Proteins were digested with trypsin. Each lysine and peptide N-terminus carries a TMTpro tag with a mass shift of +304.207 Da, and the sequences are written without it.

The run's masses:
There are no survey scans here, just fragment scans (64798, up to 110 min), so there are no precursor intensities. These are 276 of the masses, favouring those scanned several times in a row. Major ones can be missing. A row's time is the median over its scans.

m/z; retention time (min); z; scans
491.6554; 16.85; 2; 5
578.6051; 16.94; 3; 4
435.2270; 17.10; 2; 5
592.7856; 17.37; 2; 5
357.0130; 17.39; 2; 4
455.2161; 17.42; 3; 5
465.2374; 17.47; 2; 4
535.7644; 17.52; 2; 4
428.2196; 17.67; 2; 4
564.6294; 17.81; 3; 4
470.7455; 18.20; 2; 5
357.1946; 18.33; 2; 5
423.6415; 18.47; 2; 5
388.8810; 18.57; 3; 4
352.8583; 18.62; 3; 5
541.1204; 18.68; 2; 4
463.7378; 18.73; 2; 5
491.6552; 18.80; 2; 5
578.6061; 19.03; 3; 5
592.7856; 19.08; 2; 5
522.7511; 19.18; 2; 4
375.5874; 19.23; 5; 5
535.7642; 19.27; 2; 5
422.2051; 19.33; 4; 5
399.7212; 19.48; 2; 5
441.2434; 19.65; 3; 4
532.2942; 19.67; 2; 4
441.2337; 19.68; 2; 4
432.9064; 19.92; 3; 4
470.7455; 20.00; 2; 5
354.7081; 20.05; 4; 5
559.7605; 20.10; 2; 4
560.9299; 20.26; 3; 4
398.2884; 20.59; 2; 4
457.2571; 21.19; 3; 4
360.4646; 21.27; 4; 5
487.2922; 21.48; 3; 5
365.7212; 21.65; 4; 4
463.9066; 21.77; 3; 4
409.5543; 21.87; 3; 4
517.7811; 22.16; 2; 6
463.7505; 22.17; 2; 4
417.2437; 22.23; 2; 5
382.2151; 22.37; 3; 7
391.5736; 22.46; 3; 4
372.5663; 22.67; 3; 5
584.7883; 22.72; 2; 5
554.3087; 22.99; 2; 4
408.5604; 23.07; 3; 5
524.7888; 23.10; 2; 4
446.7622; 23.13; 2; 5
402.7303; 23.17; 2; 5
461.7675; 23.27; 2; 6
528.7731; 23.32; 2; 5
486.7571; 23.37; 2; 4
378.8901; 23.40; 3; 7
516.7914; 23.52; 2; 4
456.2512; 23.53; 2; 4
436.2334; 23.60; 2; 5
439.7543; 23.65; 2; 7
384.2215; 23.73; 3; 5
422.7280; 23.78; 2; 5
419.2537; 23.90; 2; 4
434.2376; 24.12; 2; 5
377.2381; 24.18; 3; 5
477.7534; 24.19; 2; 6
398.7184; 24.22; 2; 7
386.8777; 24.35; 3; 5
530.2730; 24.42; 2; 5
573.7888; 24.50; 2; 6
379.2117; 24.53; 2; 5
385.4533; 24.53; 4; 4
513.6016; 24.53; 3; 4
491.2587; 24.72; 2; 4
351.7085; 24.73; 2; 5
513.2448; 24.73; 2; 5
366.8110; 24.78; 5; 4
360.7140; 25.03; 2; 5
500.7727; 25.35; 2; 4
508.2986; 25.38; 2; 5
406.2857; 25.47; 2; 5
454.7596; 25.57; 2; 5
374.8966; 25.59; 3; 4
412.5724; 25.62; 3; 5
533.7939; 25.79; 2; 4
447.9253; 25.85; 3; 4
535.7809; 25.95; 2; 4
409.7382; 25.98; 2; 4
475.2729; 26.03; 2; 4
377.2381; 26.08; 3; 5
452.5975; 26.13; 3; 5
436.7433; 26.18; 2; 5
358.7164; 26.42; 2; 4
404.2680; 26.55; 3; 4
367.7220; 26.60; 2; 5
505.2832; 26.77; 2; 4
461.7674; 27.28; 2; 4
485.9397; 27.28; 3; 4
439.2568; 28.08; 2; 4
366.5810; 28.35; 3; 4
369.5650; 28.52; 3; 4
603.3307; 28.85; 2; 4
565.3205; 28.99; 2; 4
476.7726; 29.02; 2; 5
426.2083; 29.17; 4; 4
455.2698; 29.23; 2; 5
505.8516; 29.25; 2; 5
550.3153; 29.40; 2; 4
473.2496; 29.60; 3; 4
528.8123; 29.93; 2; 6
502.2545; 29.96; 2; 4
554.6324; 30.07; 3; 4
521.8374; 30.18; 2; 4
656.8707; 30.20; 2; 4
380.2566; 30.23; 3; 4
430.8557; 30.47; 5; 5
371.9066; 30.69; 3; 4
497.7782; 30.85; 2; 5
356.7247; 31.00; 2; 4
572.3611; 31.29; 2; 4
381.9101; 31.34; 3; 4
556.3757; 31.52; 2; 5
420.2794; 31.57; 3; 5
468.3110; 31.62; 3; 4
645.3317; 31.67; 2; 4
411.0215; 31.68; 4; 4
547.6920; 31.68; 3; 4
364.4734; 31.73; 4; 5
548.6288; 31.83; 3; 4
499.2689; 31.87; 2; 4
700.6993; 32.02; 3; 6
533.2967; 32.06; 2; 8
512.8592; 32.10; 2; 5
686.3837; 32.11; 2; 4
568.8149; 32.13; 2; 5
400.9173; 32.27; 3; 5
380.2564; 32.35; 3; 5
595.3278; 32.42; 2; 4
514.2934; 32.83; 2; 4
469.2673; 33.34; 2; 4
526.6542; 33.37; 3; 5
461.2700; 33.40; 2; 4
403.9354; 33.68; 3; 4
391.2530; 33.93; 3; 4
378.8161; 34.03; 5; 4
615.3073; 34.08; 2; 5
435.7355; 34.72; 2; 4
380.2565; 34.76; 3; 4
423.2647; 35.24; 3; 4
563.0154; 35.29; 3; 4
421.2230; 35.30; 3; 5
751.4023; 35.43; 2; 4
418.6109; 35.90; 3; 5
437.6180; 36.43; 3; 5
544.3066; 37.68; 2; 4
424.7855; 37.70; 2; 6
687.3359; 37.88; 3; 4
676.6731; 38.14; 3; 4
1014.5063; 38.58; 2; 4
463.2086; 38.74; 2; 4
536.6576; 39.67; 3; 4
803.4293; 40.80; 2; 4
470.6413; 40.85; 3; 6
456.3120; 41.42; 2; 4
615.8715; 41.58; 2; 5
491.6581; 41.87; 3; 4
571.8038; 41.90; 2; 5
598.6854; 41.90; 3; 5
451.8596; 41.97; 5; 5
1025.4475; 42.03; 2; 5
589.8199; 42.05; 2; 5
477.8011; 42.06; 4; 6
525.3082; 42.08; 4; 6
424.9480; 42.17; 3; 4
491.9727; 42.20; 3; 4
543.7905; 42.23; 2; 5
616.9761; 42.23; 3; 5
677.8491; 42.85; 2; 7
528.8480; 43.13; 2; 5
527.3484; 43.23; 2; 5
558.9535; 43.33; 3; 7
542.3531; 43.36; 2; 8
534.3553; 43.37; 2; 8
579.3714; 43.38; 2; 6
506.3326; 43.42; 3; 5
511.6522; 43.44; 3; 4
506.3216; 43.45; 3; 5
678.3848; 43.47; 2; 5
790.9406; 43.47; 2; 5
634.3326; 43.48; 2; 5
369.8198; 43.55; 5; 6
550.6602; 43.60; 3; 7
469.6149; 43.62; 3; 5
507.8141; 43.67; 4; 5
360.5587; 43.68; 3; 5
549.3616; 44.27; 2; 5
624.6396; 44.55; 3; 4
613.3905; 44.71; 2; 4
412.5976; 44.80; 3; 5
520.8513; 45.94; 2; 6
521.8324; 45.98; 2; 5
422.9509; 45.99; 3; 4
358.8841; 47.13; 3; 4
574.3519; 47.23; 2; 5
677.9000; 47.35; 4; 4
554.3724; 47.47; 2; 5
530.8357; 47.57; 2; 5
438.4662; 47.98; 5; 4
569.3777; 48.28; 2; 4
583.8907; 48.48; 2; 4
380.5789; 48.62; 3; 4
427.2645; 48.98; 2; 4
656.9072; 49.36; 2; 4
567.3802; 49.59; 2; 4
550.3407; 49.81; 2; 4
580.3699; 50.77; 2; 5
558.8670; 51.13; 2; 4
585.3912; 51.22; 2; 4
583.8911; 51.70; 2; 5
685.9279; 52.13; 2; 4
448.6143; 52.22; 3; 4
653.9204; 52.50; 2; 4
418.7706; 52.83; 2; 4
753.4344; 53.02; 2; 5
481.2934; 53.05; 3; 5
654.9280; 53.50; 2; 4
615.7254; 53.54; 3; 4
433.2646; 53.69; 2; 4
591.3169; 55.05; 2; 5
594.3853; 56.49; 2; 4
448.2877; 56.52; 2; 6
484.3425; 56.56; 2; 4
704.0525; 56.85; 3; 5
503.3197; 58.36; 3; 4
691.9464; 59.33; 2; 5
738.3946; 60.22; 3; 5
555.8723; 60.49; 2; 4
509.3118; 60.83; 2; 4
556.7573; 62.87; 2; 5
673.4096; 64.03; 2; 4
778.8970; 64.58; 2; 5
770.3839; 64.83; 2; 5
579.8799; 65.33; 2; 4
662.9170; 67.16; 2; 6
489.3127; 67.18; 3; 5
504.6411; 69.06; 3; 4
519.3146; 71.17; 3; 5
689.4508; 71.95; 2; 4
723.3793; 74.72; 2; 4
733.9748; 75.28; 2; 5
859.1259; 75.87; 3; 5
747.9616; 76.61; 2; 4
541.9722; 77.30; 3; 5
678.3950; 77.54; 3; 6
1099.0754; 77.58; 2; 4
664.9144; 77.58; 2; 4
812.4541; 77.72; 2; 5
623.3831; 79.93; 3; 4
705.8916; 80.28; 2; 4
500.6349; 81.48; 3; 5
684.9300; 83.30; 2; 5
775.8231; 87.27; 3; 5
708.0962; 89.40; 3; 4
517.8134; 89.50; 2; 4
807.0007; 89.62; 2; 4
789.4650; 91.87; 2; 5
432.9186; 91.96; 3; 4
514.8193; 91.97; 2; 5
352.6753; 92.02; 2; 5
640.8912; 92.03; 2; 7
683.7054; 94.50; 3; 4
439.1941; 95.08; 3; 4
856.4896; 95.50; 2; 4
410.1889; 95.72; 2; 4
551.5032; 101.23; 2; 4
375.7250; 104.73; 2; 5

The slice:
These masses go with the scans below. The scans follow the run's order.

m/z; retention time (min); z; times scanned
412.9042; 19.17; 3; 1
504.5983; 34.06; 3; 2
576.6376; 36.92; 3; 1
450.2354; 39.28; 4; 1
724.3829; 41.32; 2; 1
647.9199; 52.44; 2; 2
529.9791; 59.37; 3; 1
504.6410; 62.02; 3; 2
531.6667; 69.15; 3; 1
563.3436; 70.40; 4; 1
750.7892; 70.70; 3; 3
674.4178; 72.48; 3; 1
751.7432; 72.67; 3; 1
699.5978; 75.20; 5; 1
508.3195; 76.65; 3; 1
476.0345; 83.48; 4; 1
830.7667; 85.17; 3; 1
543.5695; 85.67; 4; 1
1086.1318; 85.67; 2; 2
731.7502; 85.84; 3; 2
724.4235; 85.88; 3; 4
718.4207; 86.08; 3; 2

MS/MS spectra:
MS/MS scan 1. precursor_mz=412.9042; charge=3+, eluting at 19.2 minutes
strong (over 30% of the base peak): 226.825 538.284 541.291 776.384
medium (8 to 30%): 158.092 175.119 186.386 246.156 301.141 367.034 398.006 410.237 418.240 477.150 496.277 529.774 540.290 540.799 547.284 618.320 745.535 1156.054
Assignments: y1 175.119, y2 246.156, y4 418.240, y5 547.284, y6 618.320, y8 776.384, b5++ 410.237, b7++ 496.277, y1-NH3 158.092
Best hit: RGTAEATAR - 0.99

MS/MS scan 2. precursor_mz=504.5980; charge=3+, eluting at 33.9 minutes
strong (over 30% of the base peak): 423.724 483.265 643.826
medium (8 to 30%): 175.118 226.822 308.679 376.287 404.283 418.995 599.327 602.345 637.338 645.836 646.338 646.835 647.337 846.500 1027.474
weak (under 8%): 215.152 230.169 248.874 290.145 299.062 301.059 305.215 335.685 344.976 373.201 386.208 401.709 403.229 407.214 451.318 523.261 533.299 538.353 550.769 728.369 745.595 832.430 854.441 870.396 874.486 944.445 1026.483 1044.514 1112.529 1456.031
Assignments: y1 175.118, y2 290.145, y3 403.229, y5++ 308.679, y6++ 373.201, y7++ 423.724, b1 404.283, y5-NH3 599.327, y6-NH3 728.369, y8-NH3 944.445, b3-CH4SO 602.345, b5-CH4SO 832.430, a1 376.287, prec-CH4SO+++ 483.265, cleaved tag 305.215
Best hit: VM[+15.9949]DTEGRIDR - 0.99

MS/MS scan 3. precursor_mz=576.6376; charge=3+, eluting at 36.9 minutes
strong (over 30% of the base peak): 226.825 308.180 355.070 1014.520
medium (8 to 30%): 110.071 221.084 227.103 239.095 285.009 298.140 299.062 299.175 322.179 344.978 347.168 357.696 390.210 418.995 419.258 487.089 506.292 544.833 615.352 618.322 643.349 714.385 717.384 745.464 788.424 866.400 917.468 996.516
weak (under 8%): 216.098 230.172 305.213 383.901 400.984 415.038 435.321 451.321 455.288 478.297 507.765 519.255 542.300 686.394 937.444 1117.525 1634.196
Assignments: y4 390.210, y5 519.255, y6 618.322, y7 717.384, y8 788.424, y9 917.468, y10 1014.520, y10++ 507.765, b1 419.258, b2 506.292, b3 643.349, b3++ 322.179, b4 714.385, b4++ 357.696, y10-H2O 996.516, a2 478.297, a3 615.352, a4 686.394, internal GAS 216.098, internal APE 298.140, imm H 110.071, cleaved tag 305.213
Best hit: NSHAPEAVVEGASR - 0.99

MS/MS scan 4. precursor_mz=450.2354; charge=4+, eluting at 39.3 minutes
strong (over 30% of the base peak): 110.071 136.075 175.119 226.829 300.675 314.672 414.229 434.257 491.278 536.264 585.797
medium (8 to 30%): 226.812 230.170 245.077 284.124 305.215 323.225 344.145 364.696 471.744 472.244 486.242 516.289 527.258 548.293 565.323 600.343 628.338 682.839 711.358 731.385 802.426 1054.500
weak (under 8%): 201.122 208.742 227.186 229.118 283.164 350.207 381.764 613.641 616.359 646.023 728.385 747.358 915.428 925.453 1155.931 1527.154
Assignments: y1 175.119, y4 565.323, y4++ 283.164, y5 728.385, y5++ 364.696, y6++ 414.229, y7++ 471.744, y8++ 536.264, y9++ 585.797, y11++ 682.839, b1 434.257, b2 491.278, b3 628.338, b3++ 314.672, b6++ 486.242, y4-NH3 548.293, y5-NH3 711.358, y7-NH3 925.453, y8-NH3 1054.500, y8-H2O++ 527.258, a3 600.343, internal VE-CO 201.122, internal VE 229.118, internal ED 245.077, internal VED 344.145, imm H 110.071, imm Y 136.075, cleaved tag 305.215, y7++ iso1 472.244
Best hit: EGHVEDVYAYRR - 0.99

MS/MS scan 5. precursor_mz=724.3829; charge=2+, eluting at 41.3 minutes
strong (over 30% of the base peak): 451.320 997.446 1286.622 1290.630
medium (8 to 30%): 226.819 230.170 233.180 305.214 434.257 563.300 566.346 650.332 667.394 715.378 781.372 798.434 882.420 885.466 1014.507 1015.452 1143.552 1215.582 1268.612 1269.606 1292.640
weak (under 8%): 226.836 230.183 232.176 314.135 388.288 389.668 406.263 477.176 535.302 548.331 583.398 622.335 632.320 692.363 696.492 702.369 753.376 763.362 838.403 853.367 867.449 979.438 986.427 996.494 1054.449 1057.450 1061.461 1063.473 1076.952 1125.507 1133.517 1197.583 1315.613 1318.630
Assignments: y1 451.320, y2 566.346, y3 667.394, y4 798.434, y5 885.466, y6 1014.507, b1 434.257, b2 563.300, b3 650.332, b4 781.372, b5 882.420, b6 997.446, y2-H2O 548.331, y5-H2O 867.449, y6-H2O 996.494, b3-H2O 632.320, b4-H2O 763.362, b6-H2O 979.438, a1 406.263, a2 535.302, a3 622.335, a4 753.376, prec-H2O++ 715.378, cleaved tag 305.214
Best hit: EESMTDK - 0.99

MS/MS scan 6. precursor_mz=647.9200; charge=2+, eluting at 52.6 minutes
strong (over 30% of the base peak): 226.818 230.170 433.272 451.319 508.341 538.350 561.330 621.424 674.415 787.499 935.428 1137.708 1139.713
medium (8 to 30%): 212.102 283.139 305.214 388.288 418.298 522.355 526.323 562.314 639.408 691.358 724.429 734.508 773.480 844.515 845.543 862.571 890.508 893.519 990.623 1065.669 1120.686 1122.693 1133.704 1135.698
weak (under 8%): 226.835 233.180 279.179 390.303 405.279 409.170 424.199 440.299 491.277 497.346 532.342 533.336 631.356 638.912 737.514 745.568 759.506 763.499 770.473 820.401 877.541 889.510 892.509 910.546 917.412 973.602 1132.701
Assignments: y1 451.319, y2 522.355, y3 621.424, y5 763.499, y6 877.541, b1 418.298, b2 532.342, b4 674.415, b5 773.480, b6 844.515, a1 390.303, prec-H2O++ 638.912, prec-NH3++ 639.408, cleaved tag 305.214
Best hit: INAAVAK - 0.30
Probably co-isolated: GEAEEDPNAWSK [z=3] - b2 491.277, y2 538.350, b3 562.314, b4 691.358, y3 724.429, b5 820.401, b6 935.428

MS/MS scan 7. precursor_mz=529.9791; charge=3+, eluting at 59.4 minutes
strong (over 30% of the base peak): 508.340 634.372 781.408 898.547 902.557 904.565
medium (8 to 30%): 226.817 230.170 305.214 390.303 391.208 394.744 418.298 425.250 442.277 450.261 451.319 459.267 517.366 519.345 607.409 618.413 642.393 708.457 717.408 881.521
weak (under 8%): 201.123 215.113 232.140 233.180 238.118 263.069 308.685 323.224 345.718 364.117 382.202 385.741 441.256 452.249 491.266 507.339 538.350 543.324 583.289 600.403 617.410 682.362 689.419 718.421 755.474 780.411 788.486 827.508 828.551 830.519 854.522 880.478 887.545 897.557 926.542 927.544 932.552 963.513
Assignments: y1 451.319, y2 508.340, y3 607.409, y4 708.457, b1 418.298, b2 519.345, b3 634.372, b4 781.408, b5 880.478, b4-CH4SO 717.408, b6-H2O 963.513, a1 390.303, internal TDM[+15.9949] 364.117, cleaved tag 305.214
Best hit: LTDM[+15.9949]VTVGK - 0.99

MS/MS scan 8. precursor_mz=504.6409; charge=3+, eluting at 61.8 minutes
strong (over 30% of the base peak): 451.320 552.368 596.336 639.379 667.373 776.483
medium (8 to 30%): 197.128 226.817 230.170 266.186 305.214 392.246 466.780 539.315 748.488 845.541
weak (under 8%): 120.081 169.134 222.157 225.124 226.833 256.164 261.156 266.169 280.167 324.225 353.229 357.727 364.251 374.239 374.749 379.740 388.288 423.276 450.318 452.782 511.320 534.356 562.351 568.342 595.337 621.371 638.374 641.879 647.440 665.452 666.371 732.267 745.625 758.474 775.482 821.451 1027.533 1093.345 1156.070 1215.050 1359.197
Assignments: none
Best hit: unknown

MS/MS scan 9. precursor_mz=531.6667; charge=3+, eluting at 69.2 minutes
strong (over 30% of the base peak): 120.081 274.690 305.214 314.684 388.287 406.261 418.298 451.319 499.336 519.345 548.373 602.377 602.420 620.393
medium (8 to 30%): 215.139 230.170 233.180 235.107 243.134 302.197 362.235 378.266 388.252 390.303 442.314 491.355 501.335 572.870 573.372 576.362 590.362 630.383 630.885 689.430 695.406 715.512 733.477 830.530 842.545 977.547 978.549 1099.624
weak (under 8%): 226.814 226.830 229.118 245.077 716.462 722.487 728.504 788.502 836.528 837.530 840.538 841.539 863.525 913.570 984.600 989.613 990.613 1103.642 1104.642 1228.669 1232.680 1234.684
Assignments: y1 451.319, y2 548.373, y2++ 274.690, b1 418.298, b3 602.420, b5 830.530, b6-H2O 913.570, a1 390.303, cleaved tag 305.214
Best hit: IIAIDTNPK - 0.98

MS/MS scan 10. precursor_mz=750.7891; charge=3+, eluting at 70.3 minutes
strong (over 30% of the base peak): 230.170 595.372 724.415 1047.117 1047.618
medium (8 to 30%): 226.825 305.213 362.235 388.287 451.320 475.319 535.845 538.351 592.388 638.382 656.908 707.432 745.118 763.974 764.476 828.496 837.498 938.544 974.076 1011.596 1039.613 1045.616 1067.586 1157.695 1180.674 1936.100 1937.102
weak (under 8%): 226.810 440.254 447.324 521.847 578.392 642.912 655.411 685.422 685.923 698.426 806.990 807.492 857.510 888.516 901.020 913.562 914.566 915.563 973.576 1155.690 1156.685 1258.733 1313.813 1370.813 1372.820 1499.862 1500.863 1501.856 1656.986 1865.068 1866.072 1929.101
Assignments: y1 451.320, y2 538.351, y3 595.372, y4 724.415, y5 837.498, y6 938.544, y7 1067.586, y8 1180.674, y9++ 806.990, y10++ 888.516, b1 362.235, b2 475.319, b3 638.382, b4++ 535.845, b5++ 592.388, b6++ 656.908, b7++ 707.432, b8++ 763.974, b9++ 828.496, b7-H2O++ 698.426, a2 447.324, prec-NH3+++ 745.118, cleaved tag 305.213, b8++ iso1 764.476, y9++ iso1 807.492
Best hit: GIYKLETIEGSK - 0.99

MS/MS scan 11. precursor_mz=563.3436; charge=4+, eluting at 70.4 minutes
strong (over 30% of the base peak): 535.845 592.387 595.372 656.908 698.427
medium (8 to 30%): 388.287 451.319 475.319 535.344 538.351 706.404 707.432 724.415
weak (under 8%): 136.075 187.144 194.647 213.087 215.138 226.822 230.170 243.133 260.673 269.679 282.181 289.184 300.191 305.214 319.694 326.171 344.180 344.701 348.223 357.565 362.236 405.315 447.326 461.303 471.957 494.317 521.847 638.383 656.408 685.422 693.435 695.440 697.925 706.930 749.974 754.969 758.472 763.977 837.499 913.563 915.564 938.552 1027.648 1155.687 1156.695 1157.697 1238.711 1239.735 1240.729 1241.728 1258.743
Same neutral mass as scan 10, in a different charge state and at about the same time. Recurring here: scan 10's b7++, b8++, y1, y2, y3, y4, y5 and y6.
Assignments: y1 451.319, y2 538.351, y2++ 269.679, y3 595.372, y4 724.415, y5 837.499, y6 938.552, b1 362.236, b2 475.319, b3 638.383, b4++ 535.845, b5++ 592.387, b6++ 656.908, b7++ 707.432, b8++ 763.977, y2-H2O++ 260.673, y3-H2O++ 289.184, y4-H2O 706.404, b7-H2O++ 698.427, b8-H2O++ 754.969, a2 447.326, internal TI-CO 187.144, internal TI 215.138, internal LE 243.133, internal LET-H2O 326.171, internal LET 344.180, imm Y 136.075, cleaved tag 305.214
Best hit: GIYKLETIEGSK - 0.99

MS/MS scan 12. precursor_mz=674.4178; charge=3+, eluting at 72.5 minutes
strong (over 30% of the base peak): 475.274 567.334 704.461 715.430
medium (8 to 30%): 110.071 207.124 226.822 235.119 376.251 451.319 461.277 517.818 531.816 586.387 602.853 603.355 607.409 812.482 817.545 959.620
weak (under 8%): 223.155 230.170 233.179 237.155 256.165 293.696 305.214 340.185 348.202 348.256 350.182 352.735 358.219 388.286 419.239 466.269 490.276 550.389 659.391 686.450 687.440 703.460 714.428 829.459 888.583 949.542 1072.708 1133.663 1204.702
Assignments: y1 451.319, y2 550.389, y3 607.409, y4 704.461, y4++ 352.735, y5 817.545, y6 888.583, y7 959.620, y8 1072.708, b1 376.251, b3 586.387, b4 715.430, b5 812.482, b6 949.542, b6++ 475.274, b7++ 531.816, b8 1133.663, b8++ 567.334, b9 1204.702, b9++ 602.853, b10++ 659.391, y4-H2O 686.450, y4-NH3 687.440, b6-H2O++ 466.269, a1 348.256, internal PH-CO 207.124, internal PH 235.119, internal IAA 256.165, internal PLE 340.185, internal PHI 348.202, internal PHIA 419.239, internal PHIAA 490.276, imm H 110.071, cleaved tag 305.214, b9++ iso1 603.355
Best hit: APLEPHIAALPGVK - 0.99

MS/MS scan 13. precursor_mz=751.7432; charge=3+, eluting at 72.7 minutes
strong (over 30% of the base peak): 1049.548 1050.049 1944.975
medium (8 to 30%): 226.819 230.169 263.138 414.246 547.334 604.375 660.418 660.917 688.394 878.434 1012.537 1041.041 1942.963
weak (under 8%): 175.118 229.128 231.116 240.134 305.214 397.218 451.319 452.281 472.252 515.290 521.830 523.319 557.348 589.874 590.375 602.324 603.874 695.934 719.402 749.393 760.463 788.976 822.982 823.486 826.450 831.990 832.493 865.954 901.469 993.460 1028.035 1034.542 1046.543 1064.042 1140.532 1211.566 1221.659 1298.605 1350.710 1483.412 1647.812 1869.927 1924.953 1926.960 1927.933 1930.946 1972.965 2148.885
Assignments: y1 175.118, y4 414.246, y5 515.290, y6 602.324, y7 749.393, y8 878.434, y9 993.460, y10 1140.532, y11 1211.566, y12 1298.605, y13++ 865.954, y14++ 901.469, b1 452.281, b2 523.319, b4++ 521.830, b5++ 557.348, b7++ 688.394, b9++ 826.450, y2-NH3 229.128, y4-NH3 397.218, internal PAA 240.134, cleaved tag 305.214
Best hit: FAKSAFDEFSTPAAR - 0.99

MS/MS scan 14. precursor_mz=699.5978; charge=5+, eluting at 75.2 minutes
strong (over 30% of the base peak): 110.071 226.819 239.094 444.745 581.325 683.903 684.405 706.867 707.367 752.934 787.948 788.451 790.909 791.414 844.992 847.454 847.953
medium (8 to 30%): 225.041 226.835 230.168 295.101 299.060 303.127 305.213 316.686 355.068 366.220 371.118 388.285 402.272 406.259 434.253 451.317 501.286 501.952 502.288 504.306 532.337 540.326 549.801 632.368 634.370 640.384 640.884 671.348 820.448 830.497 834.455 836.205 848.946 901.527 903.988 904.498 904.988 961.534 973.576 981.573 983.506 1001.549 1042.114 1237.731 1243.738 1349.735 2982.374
Assignments: y1 451.317, y4++ 402.272, y6++ 540.326, y8++ 640.384, y9++ 683.903, y10+++ 501.952, y11++ 787.948, b2 504.306, b3 632.368, b5 830.497, b6 961.534, b7++ 549.801, b9++ 671.348, b10++ 706.867, b12++ 790.909, b13++ 847.454, b14++ 903.988, imm H 110.071, cleaved tag 305.213, y10+++ iso1 502.288, y8++ iso1 640.884, y9++ iso1 684.405, b10++ iso1 707.367, y11++ iso1 788.451, b12++ iso1 791.414, b13++ iso1 847.953
Best hit: QAQVVMHDQAPALIIAHSTVFEPVRK - 0.99

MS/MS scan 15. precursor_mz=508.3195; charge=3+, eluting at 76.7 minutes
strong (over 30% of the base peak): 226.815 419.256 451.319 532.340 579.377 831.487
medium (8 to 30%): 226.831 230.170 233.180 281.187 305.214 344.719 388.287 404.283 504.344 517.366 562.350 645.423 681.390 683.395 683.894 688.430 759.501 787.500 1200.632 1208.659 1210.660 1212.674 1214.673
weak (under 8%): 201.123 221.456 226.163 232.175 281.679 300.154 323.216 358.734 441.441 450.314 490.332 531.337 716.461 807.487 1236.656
Assignments: y1 451.319, y1++ 226.163, y2 579.377, y4 807.487, b1 419.256, b2 532.340, b3 645.423, b4 716.461, b5 831.487, y2-NH3 562.350, y2-NH3++ 281.679, a2 504.344, internal LAD 300.154, cleaved tag 305.214
Best hit: NILADLQK - 0.99

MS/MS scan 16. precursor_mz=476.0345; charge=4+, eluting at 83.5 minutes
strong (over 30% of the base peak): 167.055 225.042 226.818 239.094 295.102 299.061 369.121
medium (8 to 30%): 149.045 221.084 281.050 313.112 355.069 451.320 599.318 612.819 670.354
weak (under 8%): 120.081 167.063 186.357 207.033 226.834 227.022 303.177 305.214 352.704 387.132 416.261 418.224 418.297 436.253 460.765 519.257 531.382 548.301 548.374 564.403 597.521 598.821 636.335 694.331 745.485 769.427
Assignments: y1 451.320, y2 564.403, b3++ 352.704, b4++ 418.224, b6++ 548.301, b7++ 612.819, imm F 120.081, cleaved tag 305.214
Best hit: RQDMIFEILK - 0.90

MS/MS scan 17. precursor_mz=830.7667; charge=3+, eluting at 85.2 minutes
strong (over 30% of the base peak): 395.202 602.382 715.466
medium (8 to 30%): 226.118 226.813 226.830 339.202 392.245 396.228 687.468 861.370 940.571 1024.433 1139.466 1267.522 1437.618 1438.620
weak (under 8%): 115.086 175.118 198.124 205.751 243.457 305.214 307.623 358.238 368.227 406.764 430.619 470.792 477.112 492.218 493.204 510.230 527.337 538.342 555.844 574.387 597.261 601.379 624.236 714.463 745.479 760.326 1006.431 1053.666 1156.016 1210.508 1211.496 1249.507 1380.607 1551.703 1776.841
Assignments: y1 175.118, y3 395.202, y4 510.230, y5 597.261, y6 760.326, y7 861.370, y8 1024.433, y9 1139.466, y10 1210.508, y11 1267.522, y12 1380.607, y13 1437.618, b1 392.245, b3 602.382, b4 715.466, b6 940.571, b7 1053.666, y4-H2O 492.218, y4-NH3 493.204, y8-H2O 1006.431, y11-H2O 1249.507, a3 574.387, a4 687.468, internal PQ-CO 198.124, internal PQ 226.118, internal LPQ 339.202, cleaved tag 305.214, y13 iso1 1438.620
Best hit: SPLLPQLGLGADYTYSN[+0.9840]GYR - 0.99

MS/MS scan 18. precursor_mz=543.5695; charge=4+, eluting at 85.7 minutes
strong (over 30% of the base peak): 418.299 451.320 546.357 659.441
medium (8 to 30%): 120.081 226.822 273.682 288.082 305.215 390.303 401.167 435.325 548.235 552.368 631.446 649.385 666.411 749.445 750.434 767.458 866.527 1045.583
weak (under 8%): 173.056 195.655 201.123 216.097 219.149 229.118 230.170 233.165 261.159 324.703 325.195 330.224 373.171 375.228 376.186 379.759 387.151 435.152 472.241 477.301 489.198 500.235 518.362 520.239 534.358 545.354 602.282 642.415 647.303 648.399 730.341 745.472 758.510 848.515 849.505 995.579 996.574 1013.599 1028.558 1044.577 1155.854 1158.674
Assignments: y1 451.320, y2 552.368, y3 666.411, y4 767.458, y5 866.527, y6 1013.599, b1 418.299, b2 546.357, b3 659.441, b4 758.510, b7 1045.583, b8 1158.674, y2-H2O 534.358, y3-H2O 648.399, y3-NH3 649.385, y3-H2O++ 324.703, y3-NH3++ 325.195, y4-H2O 749.445, y4-NH3 750.434, y4-H2O++ 375.228, y5-H2O 848.515, y5-NH3 849.505, y6-H2O 995.579, y6-NH3 996.574, b3-NH3 642.415, b7-NH3 1028.558, a1 390.303, a2 518.362, a3 631.446, internal GD 173.056, internal VT 201.123, internal TN 216.097, internal DL 229.118, internal LF-CO 233.165, internal LF 261.159, internal GDD 288.082, internal DLF 376.186, internal VGDD 387.151, internal GDDL 401.167, imm F 120.081, cleaved tag 305.215
Best hit: IQLVGDDLFVTNTK - 0.99

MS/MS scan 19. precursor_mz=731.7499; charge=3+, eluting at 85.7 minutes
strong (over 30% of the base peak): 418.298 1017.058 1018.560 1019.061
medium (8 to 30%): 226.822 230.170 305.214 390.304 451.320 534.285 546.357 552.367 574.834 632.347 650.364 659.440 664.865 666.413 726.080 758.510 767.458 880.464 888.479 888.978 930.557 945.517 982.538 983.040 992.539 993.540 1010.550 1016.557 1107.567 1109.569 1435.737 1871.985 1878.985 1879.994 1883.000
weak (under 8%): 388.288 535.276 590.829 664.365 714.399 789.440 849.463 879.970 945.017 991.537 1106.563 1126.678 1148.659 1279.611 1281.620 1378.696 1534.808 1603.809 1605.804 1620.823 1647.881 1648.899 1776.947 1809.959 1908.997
Against scan 18, the neutral mass is about 21.98 Da heavier. Shared peaks include that scan's b1, b2, b3, b4, y1, y2, y3 and y4.
Assignments: y1 451.320, y2 552.367, y3 666.413, y4 767.458, y7 1126.678, y8++ 632.347, y10 1435.737, y11 1534.808, y12 1647.881, y13++ 888.479, b1 418.298, b2 546.357, b3 659.440, b4 758.510, b6 930.557, y13-NH3++ 879.970, a1 390.304, prec-NH3+++ 726.080, cleaved tag 305.214, y13++ iso1 888.978
Best hit: IQLVGDDLFVTNTK + a sodium ion in place of a proton (+21.982 Da) (site open) - 0.90

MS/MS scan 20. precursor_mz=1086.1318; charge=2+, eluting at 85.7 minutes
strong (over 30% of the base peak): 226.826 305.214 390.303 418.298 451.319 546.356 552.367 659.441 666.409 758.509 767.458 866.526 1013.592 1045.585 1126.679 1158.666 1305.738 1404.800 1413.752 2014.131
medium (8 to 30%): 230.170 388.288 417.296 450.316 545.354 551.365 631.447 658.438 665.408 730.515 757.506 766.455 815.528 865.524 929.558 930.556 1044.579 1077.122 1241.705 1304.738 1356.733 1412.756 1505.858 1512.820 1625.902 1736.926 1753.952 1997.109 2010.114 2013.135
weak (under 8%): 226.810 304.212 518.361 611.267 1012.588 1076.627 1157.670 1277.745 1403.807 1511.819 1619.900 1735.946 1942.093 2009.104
Same neutral mass as scan 18, in a different charge state and at about the same time. Shared peaks include that scan's b7, b8, y1, y2, y3, y4, y5 and y6.
Assignments: y1 451.319, y2 552.367, y3 666.409, y4 767.458, y5 866.526, y6 1013.592, y7 1126.679, y8 1241.705, y9 1356.733, y10 1413.752, y11 1512.820, y12 1625.902, y13 1753.952, b1 418.298, b2 546.356, b3 659.441, b4 758.509, b5 815.528, b6 930.556, b7 1045.585, b8 1158.666, b9 1305.738, b10 1404.800, b11 1505.858, b12 1619.900, y13-H2O 1735.946, y13-NH3 1736.926, a1 390.303, a2 518.361, a3 631.447, a4 730.515, a9 1277.745, prec-H2O++ 1077.122, cleaved tag 305.214
Best hit: IQLVGDDLFVTNTK - 0.99

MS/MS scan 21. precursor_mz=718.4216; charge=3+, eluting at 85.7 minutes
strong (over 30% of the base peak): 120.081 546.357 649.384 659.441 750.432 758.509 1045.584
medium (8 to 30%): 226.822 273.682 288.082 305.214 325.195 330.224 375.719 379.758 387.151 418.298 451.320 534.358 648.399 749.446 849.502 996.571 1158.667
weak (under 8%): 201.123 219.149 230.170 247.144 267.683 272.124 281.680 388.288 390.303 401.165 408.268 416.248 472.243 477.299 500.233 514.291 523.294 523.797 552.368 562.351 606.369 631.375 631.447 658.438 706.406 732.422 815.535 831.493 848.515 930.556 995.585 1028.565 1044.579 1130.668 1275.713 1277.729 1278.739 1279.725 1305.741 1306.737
Relative to scan 18, the neutral mass is about 18.01 Da lighter. The peaks in common include that scan's b1, b2, b3, b4, b7, b8 and y1. Shifted by that mass: that scan's y2 to 534.358, y3 to 648.399, y4 to 749.446, y5 to 848.515, y6 to 995.585.
Assignments: y1 451.320, y2 534.358, y2++ 267.683, y3 648.399, y4 749.446, y5 848.515, y6 995.585, b1 418.298, b2 546.357, b3 659.441, b4 758.509, b5 815.535, b6 930.556, b7 1045.584, b8 1158.667, b9 1305.741, y3-NH3 631.375, y4-NH3 732.422, y5-NH3 831.493, y5-NH3++ 416.248, b7-NH3 1028.565, a1 390.303, a3 631.447, a8 1130.668, internal VT 201.123, internal FV-CO 219.149, internal FV 247.144, internal VGD 272.124, internal GDD 288.082, internal VGDD 387.151, internal GDDL 401.165, imm F 120.081, cleaved tag 305.214, b9 iso1 1306.737
Best hit: IQLVGDDLFVTNT[-18.0106]K - 0.90

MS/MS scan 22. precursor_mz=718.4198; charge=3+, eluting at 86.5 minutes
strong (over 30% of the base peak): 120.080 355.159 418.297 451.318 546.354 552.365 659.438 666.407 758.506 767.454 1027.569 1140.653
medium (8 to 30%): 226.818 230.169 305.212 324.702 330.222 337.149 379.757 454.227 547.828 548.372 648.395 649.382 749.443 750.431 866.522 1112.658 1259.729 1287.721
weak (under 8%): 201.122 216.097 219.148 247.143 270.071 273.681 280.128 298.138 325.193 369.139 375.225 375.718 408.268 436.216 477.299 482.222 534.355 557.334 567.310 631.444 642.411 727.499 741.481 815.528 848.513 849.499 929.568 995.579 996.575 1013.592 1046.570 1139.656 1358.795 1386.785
Assignments: y1 451.318, y2 552.365, y3 666.407, y4 767.454, y5 866.522, y6 1013.592, b1 418.297, b2 546.354, b3 659.438, b4 758.506, b5 815.528, b7 1027.569, b8 1140.653, b9 1287.721, b10 1386.785, y2-H2O 534.355, y3-H2O 648.395, y3-NH3 649.382, y3-H2O++ 324.702, y3-NH3++ 325.193, y4-H2O 749.443, y4-NH3 750.431, y4-H2O++ 375.225, y4-NH3++ 375.718, y5-H2O 848.513, y5-NH3 849.499, y6-H2O 995.579, b3-NH3 642.411, b4-NH3 741.481, a3 631.444, a8 1112.658, a9 1259.729, a10 1358.795, internal VT 201.122, internal TN 216.097, internal FV-CO 219.148, internal FV 247.143, internal GD[-18.0106]D 270.071, internal VGD[-18.0106]D 369.139, imm F 120.080, cleaved tag 305.212
Best hit: IQLVGD[-18.0106]DLFVTNTK - 0.45 / IQLVGDD[-18.0106]LFVTNTK - 0.45
Same sequence; the site is what is uncertain.

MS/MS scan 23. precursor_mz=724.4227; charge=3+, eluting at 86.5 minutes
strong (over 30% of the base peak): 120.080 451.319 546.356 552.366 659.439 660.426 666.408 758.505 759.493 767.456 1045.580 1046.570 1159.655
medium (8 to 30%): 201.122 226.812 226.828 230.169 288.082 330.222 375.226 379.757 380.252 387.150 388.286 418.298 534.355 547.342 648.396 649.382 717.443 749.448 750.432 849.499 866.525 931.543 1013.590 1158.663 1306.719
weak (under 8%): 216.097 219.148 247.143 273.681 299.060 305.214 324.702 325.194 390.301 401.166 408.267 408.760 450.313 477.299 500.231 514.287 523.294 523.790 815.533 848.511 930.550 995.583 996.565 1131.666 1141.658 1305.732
Same neutral mass as scan 18, in a different charge state. Shared peaks include that scan's b7, b8, y1, y2, y3, y4, y5 and y6.
Assignments: y1 451.319, y2 552.366, y3 666.408, y4 767.456, y5 866.525, y6 1013.590, b1 418.298, b2 546.356, b3 659.439, b4 758.505, b5 815.533, b6 930.550, b7 1045.580, b8 1158.663, b9 1305.732, y2-H2O 534.355, y3-H2O 648.396, y3-NH3 649.382, y3-H2O++ 324.702, y3-NH3++ 325.194, y4-H2O 749.448, y4-NH3 750.432, y4-H2O++ 375.226, y5-H2O 848.511, y5-NH3 849.499, y6-H2O 995.583, y6-NH3 996.565, a1 390.301, internal VT 201.122, internal TN 216.097, internal FV-CO 219.148, internal FV 247.143, internal GDD 288.082, internal VGDD 387.150, internal GDDL 401.166, imm F 120.080, cleaved tag 305.214
Best hit: IQLVGDDLFVTNTK - 0.99

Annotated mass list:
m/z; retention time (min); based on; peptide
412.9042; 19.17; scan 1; RGTAEATAR
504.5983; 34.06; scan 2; VM[+15.9949]DTEGRIDR
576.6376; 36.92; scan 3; NSHAPEAVVEGASR
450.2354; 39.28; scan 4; EGHVEDVYAYRR
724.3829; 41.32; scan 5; EESMTDK
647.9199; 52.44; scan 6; INAAVAK (only a guess)
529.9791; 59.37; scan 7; LTDM[+15.9949]VTVGK
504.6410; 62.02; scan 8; unlabelled
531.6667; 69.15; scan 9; IIAIDTNPK
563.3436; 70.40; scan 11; GIYKLETIEGSK
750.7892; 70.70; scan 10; GIYKLETIEGSK
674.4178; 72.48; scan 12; APLEPHIAALPGVK
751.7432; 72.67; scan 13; FAKSAFDEFSTPAAR
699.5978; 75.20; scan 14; QAQVVMHDQAPALIIAHSTVFEPVRK
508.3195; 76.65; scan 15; NILADLQK
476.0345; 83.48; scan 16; RQDMIFEILK
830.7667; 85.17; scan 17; SPLLPQLGLGADYTYSN[+0.9840]GYR
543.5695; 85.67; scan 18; IQLVGDDLFVTNTK
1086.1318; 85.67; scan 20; IQLVGDDLFVTNTK
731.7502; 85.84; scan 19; IQLVGDDLFVTNTK plus a sodium ion in place of a proton (+21.982 Da), site not determined
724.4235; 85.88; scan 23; IQLVGDDLFVTNTK
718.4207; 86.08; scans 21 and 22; IQLVGDDLFVTNT[-18.0106]K